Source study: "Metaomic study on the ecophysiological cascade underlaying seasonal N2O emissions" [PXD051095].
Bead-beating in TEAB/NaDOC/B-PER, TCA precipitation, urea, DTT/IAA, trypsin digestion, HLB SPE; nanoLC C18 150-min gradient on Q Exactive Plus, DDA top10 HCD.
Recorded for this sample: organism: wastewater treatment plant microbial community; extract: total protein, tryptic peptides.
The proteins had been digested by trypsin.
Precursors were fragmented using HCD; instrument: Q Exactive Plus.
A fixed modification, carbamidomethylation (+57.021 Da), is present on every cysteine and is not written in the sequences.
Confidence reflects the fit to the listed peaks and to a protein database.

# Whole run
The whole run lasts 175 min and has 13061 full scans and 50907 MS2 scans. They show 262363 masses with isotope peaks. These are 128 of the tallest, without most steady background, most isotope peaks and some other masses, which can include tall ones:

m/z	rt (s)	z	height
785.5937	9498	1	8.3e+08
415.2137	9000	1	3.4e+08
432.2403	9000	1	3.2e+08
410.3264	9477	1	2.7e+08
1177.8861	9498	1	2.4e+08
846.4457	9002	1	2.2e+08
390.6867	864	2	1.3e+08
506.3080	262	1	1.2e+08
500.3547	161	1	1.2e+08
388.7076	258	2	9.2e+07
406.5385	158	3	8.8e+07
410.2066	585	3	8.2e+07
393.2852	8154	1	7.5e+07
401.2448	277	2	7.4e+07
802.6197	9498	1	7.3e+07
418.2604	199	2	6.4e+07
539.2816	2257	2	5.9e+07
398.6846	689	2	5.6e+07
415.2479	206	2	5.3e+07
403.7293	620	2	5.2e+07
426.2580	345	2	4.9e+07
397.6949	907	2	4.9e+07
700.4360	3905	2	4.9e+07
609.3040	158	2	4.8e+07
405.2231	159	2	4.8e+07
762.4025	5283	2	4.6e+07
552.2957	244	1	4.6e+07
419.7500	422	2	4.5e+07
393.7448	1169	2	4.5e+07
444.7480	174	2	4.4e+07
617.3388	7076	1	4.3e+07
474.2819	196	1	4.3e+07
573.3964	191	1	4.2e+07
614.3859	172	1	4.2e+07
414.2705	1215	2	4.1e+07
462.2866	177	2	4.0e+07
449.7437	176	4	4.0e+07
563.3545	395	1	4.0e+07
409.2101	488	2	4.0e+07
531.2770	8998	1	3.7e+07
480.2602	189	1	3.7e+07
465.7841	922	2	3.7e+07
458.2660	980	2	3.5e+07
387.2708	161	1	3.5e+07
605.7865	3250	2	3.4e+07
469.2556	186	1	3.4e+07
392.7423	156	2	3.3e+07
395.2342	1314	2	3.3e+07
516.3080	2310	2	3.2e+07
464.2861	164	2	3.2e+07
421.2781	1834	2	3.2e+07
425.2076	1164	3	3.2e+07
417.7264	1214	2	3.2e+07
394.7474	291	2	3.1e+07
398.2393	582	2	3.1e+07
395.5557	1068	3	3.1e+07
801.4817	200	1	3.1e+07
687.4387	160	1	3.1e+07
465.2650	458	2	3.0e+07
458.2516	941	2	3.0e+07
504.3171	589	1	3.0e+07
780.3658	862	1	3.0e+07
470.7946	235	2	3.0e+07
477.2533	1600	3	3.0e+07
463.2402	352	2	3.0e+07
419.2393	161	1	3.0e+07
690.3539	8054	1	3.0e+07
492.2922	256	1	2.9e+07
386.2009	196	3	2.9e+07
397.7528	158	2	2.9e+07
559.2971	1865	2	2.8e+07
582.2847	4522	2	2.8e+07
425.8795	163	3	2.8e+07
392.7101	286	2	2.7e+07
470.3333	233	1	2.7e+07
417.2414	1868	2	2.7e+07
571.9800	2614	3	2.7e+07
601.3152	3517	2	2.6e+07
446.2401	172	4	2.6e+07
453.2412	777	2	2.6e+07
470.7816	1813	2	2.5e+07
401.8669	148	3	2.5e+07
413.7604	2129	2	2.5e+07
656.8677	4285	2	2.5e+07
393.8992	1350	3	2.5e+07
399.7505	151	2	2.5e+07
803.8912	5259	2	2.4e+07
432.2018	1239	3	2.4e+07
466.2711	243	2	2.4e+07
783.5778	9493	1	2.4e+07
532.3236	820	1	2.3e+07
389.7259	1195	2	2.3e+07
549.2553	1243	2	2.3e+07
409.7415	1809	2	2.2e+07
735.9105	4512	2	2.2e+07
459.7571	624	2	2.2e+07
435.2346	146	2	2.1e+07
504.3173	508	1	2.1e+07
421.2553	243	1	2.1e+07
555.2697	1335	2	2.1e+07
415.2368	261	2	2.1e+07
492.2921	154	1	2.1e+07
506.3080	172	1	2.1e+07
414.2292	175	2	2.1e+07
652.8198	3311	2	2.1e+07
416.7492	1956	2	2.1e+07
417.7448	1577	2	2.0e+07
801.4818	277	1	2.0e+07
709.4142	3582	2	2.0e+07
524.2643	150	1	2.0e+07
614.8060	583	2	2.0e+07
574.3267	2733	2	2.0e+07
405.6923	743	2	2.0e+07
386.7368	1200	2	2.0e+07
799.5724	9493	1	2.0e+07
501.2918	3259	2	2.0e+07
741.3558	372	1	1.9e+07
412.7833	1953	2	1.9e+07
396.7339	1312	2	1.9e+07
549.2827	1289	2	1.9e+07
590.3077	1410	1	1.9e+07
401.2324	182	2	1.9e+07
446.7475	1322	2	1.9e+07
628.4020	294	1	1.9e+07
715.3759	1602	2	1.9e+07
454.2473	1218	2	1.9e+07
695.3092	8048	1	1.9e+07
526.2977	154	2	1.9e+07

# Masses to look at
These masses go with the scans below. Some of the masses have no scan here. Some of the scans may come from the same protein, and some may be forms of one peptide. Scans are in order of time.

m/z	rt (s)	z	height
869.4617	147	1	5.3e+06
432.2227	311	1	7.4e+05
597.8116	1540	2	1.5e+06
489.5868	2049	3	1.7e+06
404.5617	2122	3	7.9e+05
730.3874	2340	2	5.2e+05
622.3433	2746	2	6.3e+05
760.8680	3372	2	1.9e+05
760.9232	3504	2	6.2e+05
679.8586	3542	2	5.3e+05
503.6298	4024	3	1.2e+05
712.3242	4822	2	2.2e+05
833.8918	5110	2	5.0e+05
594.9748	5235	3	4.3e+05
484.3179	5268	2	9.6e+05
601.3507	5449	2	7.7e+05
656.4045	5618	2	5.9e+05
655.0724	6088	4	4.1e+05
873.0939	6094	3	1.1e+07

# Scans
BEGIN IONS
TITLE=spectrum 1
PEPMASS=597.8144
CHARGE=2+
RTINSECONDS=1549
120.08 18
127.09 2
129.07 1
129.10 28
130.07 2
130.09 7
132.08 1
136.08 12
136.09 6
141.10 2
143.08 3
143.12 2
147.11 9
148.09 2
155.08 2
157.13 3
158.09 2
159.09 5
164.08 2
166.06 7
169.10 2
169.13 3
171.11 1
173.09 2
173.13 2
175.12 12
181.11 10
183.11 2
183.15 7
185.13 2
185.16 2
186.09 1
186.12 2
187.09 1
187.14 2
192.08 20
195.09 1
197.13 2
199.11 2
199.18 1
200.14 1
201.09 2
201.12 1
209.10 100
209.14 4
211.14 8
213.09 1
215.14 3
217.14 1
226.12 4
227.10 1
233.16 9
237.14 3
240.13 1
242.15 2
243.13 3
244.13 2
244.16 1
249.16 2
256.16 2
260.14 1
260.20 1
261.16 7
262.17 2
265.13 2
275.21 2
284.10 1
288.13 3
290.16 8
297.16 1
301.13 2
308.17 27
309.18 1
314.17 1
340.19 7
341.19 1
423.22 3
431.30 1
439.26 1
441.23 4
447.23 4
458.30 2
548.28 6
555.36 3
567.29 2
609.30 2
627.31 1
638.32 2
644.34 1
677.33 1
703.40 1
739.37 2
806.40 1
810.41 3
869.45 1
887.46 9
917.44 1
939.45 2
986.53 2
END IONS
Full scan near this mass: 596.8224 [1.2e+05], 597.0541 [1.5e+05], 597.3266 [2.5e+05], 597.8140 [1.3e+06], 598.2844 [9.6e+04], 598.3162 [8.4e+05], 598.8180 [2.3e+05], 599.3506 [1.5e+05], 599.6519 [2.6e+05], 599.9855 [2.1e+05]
Likeliest peptide: AHVPLETWNK [99%]
Peaks accounted for: 209.10 = b2, 129.10 = y1-18, 308.17 = b3, 181.11 = a2, 887.46 = y7, 147.11 = y1, 290.16 = b3-18, 211.14 = internal-PL, 183.15 = internal-PL-28, 261.16 = y2, 130.09 = y1-17, 340.19 = internal-PLE, 548.28 = y4, 159.09 = imm W, 441.23 = internal-PLET, 209.14 = internal-HV-28, 447.23 = y3, 237.14 = internal-HV, 169.13 = internal-VP-28, 215.14 = internal-LE-28, 288.13 = internal-TW, 243.13 = internal-LE, 244.13 = y2-17, 197.13 = internal-VP, 986.53 = y8, 301.13 = internal-WN, 677.33 = y5, 627.31 = internal-PLETW, 260.14 = internal-TW-28, 869.45 = y7-18

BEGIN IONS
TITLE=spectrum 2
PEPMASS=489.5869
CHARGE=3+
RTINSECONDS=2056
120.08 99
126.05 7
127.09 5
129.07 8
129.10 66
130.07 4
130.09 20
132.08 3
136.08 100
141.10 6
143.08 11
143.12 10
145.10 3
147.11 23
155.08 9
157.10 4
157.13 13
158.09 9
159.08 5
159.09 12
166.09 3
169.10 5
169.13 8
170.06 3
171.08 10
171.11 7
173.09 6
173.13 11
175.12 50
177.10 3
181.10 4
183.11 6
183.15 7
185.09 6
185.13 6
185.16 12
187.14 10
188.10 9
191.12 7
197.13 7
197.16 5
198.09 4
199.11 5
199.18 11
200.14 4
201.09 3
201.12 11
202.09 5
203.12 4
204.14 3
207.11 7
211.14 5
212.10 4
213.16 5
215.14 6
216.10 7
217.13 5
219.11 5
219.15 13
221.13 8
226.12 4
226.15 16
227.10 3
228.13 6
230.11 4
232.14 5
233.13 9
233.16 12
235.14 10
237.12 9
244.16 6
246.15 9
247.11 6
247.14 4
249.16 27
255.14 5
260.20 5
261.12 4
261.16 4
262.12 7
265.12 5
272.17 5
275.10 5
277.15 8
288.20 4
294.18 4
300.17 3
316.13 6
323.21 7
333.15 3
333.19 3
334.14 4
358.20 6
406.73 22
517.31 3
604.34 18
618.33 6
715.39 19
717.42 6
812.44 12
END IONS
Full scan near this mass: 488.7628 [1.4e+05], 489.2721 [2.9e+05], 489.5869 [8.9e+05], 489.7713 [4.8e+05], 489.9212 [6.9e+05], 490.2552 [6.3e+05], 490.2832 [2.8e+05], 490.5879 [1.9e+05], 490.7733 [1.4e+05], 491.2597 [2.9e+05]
Likeliest peptide: NTYIYPPKPSMR [90%]
Peaks accounted for: 136.08 = imm Y, 175.12 = y1, 406.73 = y7^2+, 715.39 = y6, 812.44 = y7, 158.09 = y1-17, 188.10 = a2, 216.10 = b2, 323.21 = internal-PPK, 358.20 = y6^2+, 198.09 = b2-18

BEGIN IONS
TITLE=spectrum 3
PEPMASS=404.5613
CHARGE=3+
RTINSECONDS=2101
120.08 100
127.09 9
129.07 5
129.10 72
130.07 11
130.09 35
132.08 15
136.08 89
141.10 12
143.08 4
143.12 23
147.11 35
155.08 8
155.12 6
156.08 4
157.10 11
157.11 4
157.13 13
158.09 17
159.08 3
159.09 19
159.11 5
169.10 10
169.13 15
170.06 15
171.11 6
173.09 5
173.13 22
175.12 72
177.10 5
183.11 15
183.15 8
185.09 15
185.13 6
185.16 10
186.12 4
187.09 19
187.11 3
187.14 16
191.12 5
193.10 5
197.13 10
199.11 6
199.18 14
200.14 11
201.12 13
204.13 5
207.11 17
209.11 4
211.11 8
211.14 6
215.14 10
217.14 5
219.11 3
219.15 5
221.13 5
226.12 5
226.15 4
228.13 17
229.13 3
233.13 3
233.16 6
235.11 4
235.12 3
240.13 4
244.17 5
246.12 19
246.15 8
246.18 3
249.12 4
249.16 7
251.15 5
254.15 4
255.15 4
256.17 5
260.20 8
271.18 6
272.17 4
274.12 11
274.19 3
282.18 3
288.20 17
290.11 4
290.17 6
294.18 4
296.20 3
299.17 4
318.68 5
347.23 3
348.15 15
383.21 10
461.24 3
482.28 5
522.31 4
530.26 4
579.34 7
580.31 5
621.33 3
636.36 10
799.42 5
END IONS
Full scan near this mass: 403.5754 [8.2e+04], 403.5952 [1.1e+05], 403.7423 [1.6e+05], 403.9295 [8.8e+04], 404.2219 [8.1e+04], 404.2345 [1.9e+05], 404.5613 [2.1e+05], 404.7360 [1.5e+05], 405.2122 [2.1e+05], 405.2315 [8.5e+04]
Likeliest peptide: INLAYGPVHAR isolated at M+1 [99%]
Peaks accounted for: 136.08 = imm Y, 175.12 = y1, 158.09 = y1-17, 228.13 = b2, 200.14 = a2, 383.21 = y3, 636.36 = y6, 246.15 = y2, 211.11 = b2-17, 579.34 = y5, 290.17 = y5^2+, 482.28 = y4, 318.68 = y6^2+, 799.42 = y7, 254.15 = internal-GPV, 299.17 = internal-NLA, 157.11 = y1-18, 229.13 = y2-17

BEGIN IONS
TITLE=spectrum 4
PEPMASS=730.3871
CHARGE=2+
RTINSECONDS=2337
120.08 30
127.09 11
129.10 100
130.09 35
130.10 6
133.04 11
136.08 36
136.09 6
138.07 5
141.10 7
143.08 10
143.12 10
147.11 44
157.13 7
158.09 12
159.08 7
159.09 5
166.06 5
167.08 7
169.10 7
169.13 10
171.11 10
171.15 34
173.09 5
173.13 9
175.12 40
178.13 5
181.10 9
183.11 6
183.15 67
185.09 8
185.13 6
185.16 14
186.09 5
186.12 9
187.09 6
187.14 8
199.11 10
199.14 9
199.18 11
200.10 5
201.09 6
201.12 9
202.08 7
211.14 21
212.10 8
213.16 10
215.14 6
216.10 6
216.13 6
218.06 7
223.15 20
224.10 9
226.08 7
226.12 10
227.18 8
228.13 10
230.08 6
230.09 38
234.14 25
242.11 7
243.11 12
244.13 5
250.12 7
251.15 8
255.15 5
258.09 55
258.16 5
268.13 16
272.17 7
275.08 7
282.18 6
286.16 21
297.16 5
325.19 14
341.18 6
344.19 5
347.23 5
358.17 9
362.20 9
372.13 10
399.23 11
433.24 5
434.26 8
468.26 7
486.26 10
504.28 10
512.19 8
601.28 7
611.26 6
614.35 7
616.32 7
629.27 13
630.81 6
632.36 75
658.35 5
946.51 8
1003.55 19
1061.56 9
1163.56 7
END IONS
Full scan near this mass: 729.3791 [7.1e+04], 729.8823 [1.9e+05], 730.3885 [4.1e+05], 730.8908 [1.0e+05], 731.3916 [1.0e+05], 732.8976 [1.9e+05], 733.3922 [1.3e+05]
Likeliest peptide: VVPCGGSAVPTSLSK isolated at M+1 [99%]
Peaks accounted for: 129.10 = y1-18, 632.36 = y6, 147.11 = y1, 130.09 = y1-17, 171.15 = a2, 234.14 = y2, 1003.55 = y11, 133.04 = imm C(cam), 372.13 = internal-PCGG, 486.26 = internal-PTSLS, 199.14 = b2, 946.51 = y10, 434.26 = y4, 1163.56 = y12, 275.08 = internal-CGG, 614.35 = y6-18, 202.08 = internal-GGS, 216.13 = y2-18, 630.81 = y13^2+, 216.10 = internal-GSA, 347.23 = y3

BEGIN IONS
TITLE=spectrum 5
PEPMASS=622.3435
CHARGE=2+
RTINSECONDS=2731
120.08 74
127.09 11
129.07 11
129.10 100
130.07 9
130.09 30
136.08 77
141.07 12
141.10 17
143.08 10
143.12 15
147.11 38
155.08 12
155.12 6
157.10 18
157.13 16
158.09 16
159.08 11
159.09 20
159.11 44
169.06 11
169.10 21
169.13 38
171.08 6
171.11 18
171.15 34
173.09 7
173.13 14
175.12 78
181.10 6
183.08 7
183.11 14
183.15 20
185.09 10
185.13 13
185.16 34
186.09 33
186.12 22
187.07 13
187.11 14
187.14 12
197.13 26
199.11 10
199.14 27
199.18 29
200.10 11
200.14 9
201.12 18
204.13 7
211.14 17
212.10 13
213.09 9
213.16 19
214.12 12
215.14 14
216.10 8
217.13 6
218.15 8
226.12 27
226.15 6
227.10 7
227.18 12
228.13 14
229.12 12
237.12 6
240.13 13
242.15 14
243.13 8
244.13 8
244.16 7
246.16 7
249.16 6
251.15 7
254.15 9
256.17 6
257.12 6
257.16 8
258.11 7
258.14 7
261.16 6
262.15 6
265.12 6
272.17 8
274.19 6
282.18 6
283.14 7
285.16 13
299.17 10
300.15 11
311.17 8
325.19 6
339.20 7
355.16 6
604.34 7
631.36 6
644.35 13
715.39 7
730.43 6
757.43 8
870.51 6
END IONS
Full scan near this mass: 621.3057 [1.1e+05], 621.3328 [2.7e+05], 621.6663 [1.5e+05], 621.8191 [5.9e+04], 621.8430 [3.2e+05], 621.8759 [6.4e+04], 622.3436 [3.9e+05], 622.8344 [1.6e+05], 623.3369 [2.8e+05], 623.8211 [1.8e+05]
Likeliest peptide: SVGELIQNQVR isolated at M+1 [99%]
Peaks accounted for: 175.12 = y1, 159.11 = a2, 226.12 = b3-18, 169.10 = b2-18, 158.09 = y1-17, 187.11 = b2, 644.35 = y5, 257.16 = y2-17, 244.13 = b3, 757.43 = y6, 355.16 = b4-18, 274.19 = y2, 870.51 = y7

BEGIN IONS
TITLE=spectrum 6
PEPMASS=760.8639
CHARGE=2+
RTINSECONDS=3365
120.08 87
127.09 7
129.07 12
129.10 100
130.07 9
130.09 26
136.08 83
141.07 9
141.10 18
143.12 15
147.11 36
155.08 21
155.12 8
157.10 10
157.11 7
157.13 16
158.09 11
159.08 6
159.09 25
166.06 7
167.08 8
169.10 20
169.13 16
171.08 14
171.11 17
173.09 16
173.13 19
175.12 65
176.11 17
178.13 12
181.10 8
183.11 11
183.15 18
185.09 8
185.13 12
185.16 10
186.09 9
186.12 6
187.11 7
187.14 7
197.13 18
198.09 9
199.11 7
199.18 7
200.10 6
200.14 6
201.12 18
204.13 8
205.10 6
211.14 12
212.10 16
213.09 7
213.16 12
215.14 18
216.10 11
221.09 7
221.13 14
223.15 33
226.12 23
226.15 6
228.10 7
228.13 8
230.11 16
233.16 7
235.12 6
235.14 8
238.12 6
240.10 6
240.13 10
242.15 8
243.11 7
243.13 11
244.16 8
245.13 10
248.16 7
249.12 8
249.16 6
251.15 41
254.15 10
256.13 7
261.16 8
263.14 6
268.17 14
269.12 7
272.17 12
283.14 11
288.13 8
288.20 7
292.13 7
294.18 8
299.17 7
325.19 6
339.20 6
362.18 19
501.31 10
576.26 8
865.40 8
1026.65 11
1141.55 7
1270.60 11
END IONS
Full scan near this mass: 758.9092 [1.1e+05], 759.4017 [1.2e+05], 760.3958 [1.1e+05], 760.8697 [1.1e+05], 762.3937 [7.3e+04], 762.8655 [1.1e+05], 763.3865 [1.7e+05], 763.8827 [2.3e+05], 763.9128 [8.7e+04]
Likeliest peptide: HLELYFAAPCSGR [55%]
Peaks accounted for: 120.08 = imm F, 136.08 = imm Y, 175.12 = y1, 251.15 = b2, 223.15 = a2, 362.18 = b3-18, 1270.60 = y11, 158.09 = y1-17, 240.13 = internal-AAP, 865.40 = y8, 576.26 = y5, 1141.55 = y10, 157.11 = y1-18

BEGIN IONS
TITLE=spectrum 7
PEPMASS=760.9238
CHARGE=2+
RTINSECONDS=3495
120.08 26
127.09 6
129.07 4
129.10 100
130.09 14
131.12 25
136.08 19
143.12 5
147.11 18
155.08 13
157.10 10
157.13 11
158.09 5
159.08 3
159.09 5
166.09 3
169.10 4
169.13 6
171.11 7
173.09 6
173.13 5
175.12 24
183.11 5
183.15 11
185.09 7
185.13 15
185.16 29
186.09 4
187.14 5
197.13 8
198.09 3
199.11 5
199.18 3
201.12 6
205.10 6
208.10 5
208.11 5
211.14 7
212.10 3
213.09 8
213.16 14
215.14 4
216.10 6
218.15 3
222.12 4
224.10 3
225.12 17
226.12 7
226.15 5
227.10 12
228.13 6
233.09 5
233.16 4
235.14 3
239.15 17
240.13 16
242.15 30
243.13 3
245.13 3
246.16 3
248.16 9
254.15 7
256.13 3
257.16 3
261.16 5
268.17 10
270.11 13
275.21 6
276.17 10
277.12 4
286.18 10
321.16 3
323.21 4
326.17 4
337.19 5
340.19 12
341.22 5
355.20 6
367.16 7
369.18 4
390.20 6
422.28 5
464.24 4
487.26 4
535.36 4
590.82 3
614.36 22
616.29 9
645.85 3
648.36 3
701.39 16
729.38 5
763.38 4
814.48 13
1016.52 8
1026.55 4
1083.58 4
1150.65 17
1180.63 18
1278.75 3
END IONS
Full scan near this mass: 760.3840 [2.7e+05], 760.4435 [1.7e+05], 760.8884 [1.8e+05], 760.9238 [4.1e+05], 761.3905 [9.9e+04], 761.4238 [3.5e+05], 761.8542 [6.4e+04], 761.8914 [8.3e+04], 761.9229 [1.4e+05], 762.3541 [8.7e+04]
Likeliest peptide: LVQPGPDLSPGTLAR [99%]
Peaks accounted for: 185.16 = a2, 175.12 = y1, 614.36 = y6, 1180.63 = y12, 701.39 = y7, 213.16 = b2, 814.48 = y8, 341.22 = b3, 158.09 = y1-17, 1083.58 = y11, 323.21 = b3-18, 1026.55 = y10, 645.85 = y13-18^2+, 590.82 = y12^2+, 246.16 = y2

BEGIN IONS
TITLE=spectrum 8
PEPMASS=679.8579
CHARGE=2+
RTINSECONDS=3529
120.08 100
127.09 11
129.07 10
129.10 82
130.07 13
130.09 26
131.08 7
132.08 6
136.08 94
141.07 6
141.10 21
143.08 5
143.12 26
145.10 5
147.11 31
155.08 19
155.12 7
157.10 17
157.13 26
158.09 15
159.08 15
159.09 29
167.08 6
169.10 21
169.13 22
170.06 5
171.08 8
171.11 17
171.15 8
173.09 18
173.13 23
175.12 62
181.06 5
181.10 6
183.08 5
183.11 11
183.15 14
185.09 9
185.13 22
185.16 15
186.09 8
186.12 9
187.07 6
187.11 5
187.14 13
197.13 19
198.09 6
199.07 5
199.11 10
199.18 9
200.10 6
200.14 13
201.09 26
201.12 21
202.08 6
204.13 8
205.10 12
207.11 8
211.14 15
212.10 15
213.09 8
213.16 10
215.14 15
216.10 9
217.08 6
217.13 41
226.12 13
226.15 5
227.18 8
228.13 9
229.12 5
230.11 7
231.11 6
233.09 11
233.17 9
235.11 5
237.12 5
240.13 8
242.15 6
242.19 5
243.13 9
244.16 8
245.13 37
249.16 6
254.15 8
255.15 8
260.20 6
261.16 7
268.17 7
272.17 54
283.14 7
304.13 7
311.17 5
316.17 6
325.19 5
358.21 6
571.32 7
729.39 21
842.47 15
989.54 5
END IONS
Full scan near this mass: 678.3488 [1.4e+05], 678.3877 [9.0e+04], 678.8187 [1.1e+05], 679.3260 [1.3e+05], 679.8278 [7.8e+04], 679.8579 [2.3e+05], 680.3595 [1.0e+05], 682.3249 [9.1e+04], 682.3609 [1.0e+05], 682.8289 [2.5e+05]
Likeliest peptide: AEAPFIGTGIEPR isolated at M+1 [99%]
Peaks accounted for: 120.08 = imm F, 175.12 = y1, 272.17 = y2, 201.09 = b2, 729.39 = y7, 173.09 = a2, 158.09 = y1-17, 842.47 = y8, 216.10 = internal-GTG, 255.15 = y2-17, 571.32 = y5, 198.09 = internal-GTG-18, 358.21 = internal-PFI, 316.17 = internal-APF, 183.08 = b2-18, 989.54 = y9

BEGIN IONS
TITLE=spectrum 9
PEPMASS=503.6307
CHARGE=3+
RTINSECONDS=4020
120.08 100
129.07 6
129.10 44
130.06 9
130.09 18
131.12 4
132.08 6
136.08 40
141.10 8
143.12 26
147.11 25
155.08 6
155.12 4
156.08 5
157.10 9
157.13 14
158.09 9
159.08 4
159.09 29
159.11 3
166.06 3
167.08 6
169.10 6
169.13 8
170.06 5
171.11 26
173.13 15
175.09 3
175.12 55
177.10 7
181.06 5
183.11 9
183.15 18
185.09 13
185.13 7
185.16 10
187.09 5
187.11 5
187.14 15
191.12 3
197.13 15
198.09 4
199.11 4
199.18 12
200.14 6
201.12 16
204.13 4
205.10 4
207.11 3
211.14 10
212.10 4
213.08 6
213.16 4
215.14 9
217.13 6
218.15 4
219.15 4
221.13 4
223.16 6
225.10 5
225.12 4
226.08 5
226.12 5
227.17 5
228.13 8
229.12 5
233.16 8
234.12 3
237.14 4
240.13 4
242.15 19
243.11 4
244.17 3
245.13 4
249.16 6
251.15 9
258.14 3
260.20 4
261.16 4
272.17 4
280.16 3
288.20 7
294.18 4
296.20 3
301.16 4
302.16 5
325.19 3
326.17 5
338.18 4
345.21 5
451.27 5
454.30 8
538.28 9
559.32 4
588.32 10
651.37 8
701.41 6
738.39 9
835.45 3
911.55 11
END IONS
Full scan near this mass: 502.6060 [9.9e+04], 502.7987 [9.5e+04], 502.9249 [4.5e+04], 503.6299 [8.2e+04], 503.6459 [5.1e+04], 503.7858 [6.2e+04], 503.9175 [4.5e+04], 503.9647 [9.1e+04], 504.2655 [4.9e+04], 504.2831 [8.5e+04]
Likeliest peptide: LGALQNPILHIYR isolated at M+1 [98%]
Peaks accounted for: 175.12 = y1, 136.08 = imm Y, 171.11 = b2, 143.12 = a2, 242.15 = b3, 911.55 = y7, 588.32 = y4, 158.09 = y1-17, 701.41 = y5, 451.27 = y3, 338.18 = y2, 325.19 = internal-NPI

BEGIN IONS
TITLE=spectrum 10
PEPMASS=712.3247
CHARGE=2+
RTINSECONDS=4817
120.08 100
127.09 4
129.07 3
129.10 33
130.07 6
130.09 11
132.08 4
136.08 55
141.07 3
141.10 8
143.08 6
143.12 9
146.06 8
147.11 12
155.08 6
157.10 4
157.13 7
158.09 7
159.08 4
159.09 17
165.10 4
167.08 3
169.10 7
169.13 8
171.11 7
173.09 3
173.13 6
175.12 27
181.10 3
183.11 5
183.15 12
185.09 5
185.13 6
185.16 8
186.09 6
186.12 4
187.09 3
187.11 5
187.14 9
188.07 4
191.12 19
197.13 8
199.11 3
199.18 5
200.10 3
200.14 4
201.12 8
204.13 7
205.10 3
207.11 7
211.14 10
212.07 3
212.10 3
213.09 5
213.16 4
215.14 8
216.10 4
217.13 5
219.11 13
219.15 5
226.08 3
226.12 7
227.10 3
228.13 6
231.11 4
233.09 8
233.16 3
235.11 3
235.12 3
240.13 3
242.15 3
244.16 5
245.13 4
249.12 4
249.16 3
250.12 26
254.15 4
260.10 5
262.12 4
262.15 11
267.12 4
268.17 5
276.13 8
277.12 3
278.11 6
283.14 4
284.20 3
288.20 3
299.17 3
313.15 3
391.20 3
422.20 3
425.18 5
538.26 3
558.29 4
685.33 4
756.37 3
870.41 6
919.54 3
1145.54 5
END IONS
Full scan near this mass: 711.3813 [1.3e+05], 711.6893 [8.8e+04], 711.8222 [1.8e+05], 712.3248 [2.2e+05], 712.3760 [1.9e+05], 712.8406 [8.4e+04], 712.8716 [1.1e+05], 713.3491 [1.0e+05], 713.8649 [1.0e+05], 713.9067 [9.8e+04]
Likeliest peptide: NYFQNAFFESR isolated at M+1 [98%]
Peaks accounted for: 120.08 = imm F, 136.08 = imm Y, 175.12 = y1, 250.12 = a2, 262.15 = y2, 158.09 = y1-17, 278.11 = b2, 870.41 = y7, 260.10 = b2-18, 425.18 = b3, 1145.54 = y9, 245.13 = y2-17, 685.33 = y5, 538.26 = y4, 391.20 = y3, 756.37 = y6

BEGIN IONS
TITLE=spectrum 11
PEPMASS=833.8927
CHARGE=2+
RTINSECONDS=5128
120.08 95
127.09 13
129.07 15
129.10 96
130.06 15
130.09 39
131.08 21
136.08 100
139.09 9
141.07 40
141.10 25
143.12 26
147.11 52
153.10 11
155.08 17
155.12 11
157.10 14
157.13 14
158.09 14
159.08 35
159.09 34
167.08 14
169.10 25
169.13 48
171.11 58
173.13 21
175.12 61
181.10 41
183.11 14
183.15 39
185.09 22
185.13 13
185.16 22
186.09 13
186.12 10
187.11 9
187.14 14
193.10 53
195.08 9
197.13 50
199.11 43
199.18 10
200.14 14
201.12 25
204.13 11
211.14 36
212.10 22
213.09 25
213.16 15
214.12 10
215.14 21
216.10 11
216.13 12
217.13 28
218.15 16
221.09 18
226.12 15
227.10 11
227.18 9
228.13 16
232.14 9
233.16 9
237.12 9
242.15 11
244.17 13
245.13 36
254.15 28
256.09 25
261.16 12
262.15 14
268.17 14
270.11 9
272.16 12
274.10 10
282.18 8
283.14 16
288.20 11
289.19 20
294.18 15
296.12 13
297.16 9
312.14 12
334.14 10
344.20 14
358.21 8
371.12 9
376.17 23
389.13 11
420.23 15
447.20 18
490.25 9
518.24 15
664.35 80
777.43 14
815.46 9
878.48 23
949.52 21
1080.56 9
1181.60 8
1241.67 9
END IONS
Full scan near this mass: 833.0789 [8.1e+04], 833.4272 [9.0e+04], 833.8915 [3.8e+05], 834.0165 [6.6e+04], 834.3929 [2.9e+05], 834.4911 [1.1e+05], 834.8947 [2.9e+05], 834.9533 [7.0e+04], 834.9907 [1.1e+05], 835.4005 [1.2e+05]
Likeliest peptide: GTDDPTMATLPFMAAK [99%]
Peaks accounted for: 129.10 = y1-18, 120.08 = imm F, 664.35 = y6, 147.11 = y1, 141.07 = b2-18, 130.09 = y1-17, 159.08 = b2, 201.12 = y2-17, 256.09 = b3-18, 878.48 = y8, 376.17 = internal-PFM, 131.08 = a2, 949.52 = y9, 289.19 = y3, 447.20 = internal-PFMA, 218.15 = y2, 518.24 = internal-PFMAA, 420.23 = y4, 200.14 = y2-18, 777.43 = y7, 272.16 = y3-17, 389.13 = b4, 274.10 = b3, 1080.56 = y10, 371.12 = b4-18, 1181.60 = y11, 358.21 = internal-LPF

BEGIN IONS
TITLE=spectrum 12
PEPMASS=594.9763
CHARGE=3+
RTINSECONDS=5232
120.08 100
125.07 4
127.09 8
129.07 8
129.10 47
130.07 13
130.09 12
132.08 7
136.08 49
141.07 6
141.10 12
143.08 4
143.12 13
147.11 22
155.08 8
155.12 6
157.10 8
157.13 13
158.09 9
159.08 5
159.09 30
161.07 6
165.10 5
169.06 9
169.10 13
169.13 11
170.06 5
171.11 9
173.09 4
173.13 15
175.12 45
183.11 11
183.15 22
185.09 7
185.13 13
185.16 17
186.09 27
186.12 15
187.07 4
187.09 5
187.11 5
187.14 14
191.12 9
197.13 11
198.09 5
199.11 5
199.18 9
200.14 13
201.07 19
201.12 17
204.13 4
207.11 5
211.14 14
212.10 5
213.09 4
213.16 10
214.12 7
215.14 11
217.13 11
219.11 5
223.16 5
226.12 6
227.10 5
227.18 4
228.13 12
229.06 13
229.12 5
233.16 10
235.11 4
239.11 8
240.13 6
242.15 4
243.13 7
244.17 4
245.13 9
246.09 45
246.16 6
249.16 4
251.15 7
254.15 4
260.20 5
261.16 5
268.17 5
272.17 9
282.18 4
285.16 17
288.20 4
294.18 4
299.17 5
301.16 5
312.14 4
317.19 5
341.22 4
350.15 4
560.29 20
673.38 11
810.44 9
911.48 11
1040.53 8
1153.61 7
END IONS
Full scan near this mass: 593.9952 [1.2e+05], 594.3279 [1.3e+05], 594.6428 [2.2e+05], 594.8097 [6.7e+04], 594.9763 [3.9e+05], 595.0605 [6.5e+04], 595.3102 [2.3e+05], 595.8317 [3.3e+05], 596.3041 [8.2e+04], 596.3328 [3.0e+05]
Likeliest peptide: MNVGQVLETHLGWAAR isolated at M+1 [99%]
Peaks accounted for: 175.12 = y1, 246.09 = b2, 159.09 = imm W, 560.29 = y5, 229.06 = b2-17, 911.48 = y8, 673.38 = y6, 810.44 = y7, 158.09 = y1-17, 1040.53 = y9, 1153.61 = y10, 246.16 = y2, 317.19 = y3

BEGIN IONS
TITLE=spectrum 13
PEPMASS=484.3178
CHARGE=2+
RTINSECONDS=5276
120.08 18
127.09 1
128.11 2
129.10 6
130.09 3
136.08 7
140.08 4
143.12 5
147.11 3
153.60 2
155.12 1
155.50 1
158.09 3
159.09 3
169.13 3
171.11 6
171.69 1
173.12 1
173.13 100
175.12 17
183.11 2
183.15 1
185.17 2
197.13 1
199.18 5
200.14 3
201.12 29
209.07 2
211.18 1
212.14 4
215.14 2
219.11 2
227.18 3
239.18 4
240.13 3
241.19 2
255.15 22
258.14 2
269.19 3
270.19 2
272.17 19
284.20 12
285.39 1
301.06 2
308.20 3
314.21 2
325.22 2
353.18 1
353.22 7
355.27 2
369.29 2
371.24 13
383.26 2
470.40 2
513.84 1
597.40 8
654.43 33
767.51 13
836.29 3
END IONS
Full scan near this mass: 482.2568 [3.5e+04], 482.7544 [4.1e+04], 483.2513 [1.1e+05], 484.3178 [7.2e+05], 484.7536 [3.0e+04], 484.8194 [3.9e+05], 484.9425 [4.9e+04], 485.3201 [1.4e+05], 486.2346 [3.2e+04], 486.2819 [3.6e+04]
Likeliest peptide: SLLGLLVPR [95%]
Peaks accounted for: 173.13 = a2, 654.43 = y6, 201.12 = b2, 255.15 = y2-17, 272.17 = y2, 175.12 = y1, 371.24 = y3, 767.51 = y7, 284.20 = internal-LLG, 353.22 = b4-18, 171.11 = internal-LG, 199.18 = internal-LL-28, 143.12 = internal-LG-28, 169.13 = internal-VP-28, 227.18 = internal-LL, 158.09 = y1-17, 183.11 = b2-18, 383.26 = internal-GLLV, 314.21 = b3, 197.13 = internal-VP

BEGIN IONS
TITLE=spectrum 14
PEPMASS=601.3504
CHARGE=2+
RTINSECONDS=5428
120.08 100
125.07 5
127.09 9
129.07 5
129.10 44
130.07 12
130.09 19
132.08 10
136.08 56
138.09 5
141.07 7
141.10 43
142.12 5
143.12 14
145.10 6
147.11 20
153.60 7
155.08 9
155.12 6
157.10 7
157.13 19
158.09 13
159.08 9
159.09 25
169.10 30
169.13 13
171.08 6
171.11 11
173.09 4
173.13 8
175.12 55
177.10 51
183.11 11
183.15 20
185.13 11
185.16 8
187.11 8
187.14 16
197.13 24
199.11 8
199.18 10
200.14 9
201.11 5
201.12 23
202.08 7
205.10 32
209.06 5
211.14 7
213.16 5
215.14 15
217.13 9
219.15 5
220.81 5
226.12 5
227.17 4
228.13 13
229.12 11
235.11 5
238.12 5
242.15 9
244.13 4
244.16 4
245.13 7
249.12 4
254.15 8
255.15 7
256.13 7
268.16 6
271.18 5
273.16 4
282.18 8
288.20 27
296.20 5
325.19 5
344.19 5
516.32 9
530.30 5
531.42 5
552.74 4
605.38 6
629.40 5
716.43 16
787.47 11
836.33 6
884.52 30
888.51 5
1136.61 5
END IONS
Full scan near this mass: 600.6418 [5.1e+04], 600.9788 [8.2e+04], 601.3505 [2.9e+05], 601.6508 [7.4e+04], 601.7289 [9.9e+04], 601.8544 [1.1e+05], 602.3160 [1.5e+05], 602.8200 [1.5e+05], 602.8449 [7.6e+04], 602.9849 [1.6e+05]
Likeliest peptide: GFLPASLVELR [99%]
Peaks accounted for: 120.08 = imm F, 175.12 = y1, 177.10 = a2, 205.10 = b2, 884.52 = y8, 288.20 = y2, 716.43 = y6, 158.09 = y1-17, 787.47 = y7, 516.32 = y4, 282.18 = internal-LPA, 256.13 = internal-PAS, 271.18 = y2-17, 629.40 = y5, 238.12 = internal-PAS-18

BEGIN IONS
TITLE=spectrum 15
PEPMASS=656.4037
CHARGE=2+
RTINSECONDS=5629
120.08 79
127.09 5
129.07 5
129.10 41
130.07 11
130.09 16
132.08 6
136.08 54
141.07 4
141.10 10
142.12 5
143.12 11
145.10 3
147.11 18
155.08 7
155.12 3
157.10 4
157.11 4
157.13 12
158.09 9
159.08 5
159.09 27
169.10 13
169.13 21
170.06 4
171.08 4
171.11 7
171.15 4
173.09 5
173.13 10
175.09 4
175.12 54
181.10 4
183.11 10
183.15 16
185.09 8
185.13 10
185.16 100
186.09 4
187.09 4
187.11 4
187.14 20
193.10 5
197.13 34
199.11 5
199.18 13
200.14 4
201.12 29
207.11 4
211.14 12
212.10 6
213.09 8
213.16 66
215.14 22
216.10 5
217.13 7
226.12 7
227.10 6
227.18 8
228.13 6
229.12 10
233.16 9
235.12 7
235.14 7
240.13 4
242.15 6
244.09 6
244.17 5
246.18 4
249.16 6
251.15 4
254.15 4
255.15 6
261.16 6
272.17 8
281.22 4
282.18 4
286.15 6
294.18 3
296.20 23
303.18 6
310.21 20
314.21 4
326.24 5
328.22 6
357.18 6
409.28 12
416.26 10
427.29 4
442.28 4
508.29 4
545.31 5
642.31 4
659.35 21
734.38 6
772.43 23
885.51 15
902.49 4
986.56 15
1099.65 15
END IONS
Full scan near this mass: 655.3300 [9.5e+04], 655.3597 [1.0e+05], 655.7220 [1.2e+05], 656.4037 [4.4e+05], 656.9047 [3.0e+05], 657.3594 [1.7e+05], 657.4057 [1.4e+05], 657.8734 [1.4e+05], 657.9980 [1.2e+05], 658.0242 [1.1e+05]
Likeliest peptide: IVLTLLNELQR [99%]
Peaks accounted for: 185.16 = a2, 213.16 = b2, 175.12 = y1, 296.20 = internal-VLT-18, 772.43 = y6, 659.35 = y5, 310.21 = internal-LTL-18, 986.56 = y8, 885.51 = y7, 1099.65 = y9, 409.28 = b4-18, 416.26 = y3, 158.09 = y1-17, 303.18 = y2, 328.22 = internal-LTL, 357.18 = internal-LNE, 286.15 = y2-17, 326.24 = b3, 545.31 = y4, 427.29 = b4, 157.11 = y1-18, 314.21 = internal-VLT

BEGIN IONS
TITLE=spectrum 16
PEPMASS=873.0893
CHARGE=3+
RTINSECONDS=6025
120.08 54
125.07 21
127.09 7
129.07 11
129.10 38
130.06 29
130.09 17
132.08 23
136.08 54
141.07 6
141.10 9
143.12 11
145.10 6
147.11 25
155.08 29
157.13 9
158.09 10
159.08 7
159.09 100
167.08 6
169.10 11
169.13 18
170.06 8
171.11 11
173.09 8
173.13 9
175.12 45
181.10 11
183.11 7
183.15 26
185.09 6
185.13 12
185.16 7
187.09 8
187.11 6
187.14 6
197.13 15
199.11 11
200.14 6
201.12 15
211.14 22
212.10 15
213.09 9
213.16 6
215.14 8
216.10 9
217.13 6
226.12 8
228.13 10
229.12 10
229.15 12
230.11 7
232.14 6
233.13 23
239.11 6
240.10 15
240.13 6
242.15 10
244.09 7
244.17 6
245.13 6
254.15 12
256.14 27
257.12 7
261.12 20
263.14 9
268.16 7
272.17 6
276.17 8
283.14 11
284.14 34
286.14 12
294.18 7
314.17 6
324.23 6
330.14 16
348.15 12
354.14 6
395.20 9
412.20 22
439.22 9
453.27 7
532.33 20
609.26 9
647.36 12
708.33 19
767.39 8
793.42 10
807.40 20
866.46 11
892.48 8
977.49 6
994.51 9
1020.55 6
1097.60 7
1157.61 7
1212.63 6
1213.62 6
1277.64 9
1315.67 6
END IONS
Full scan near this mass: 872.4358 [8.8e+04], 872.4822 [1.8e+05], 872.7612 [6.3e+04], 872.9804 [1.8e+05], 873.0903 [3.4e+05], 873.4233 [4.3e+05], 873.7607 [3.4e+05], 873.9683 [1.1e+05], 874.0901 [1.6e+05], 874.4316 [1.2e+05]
Likeliest peptide: ATQQDPWQEFASAHQVGELVYGR [90%]
Peaks accounted for: 159.09 = imm W, 136.08 = imm Y, 120.08 = imm F, 175.12 = y1, 155.08 = b2-18, 412.20 = internal-PWQ, 330.14 = internal-EFA-18, 212.10 = internal-ASA-18, 286.14 = internal-VGE, 348.15 = internal-EFA, 283.14 = b3-18, 158.09 = y1-17, 793.42 = y7, 395.20 = y3, 892.48 = y8, 173.09 = b2, 767.39 = y14^2+, 1157.61 = y10, 230.11 = internal-ASA, 145.10 = a2, 232.14 = y2, 1020.55 = y9, 1315.67 = y12

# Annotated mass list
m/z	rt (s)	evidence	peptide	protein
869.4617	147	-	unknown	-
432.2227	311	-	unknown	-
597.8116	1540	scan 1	AHVPLETWNK	DUF1264 domain-containing protein (D8P895)
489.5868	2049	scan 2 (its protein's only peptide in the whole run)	NTYIYPPKPSMR	mutB (rests on one peptide)
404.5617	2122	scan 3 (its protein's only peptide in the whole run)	INLAYGPVHAR isolated at M+1	AIM24 family protein (R4Z4P6) (rests on one peptide)
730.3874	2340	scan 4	VVPCGGSAVPTSLSK isolated at M+1	Putative AMP-dependent synthetase and ligase (R4Z6Z3)
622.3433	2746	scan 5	SVGELIQNQVR isolated at M+1	rpoB
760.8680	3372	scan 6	HLELYFAAPCSGR (uncertain)	Putative AMP-dependent synthetase and ligase (R4Z6Z3), if the peptide is right
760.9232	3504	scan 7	LVQPGPDLSPGTLAR	Putative AMP-dependent synthetase and ligase (R4Z6Z3)
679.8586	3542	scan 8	AEAPFIGTGIEPR isolated at M+1	rpoB
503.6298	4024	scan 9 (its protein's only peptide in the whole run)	LGALQNPILHIYR isolated at M+1	Putative AMP-dependent synthetase and ligase (R4YZ27) (rests on one peptide)
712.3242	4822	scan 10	NYFQNAFFESR isolated at M+1	rpoB
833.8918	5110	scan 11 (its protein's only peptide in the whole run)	GTDDPTMATLPFMAAK	Uncharacterized protein (A0A0K2GI95) (rests on one peptide)
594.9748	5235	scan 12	MNVGQVLETHLGWAAR isolated at M+1	rpoB
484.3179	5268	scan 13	SLLGLLVPR	Putative AMP-dependent synthetase and ligase (R4Z6Z3)
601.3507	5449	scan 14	GFLPASLVELR	rpsA
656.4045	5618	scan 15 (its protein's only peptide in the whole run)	IVLTLLNELQR	phaA (rests on one peptide)
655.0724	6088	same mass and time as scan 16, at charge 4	ATQQDPWQEFASAHQVGELVYGR	rpsA
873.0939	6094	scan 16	ATQQDPWQEFASAHQVGELVYGR	rpsA

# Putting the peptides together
- Scans 4, 7 and 13: 3 peptides of Putative AMP-dependent synthetase and ligase (BN381_80291, R4Z6Z3, Candidatus Neomicrothrix). These scans cover residues 119-127, 249-263 and 297-311 of its 545 residues. Scan 6 may belong here too.
- Scans 5, 8, 10 and 12: 4 peptides of DNA-directed RNA polymerase subunit beta (rpoB, R4Z4H7, Candidatus Neomicrothrix). These scans cover residues 268-278, 359-369, 621-633 and 926-941 of its 1195 residues.
- Scans 14 and 16: 2 peptides of 30S ribosomal protein S1 (rpsA, R4Z586, Candidatus Neomicrothrix). These scans cover residues 186-196 and 318-340 of its 504 residues.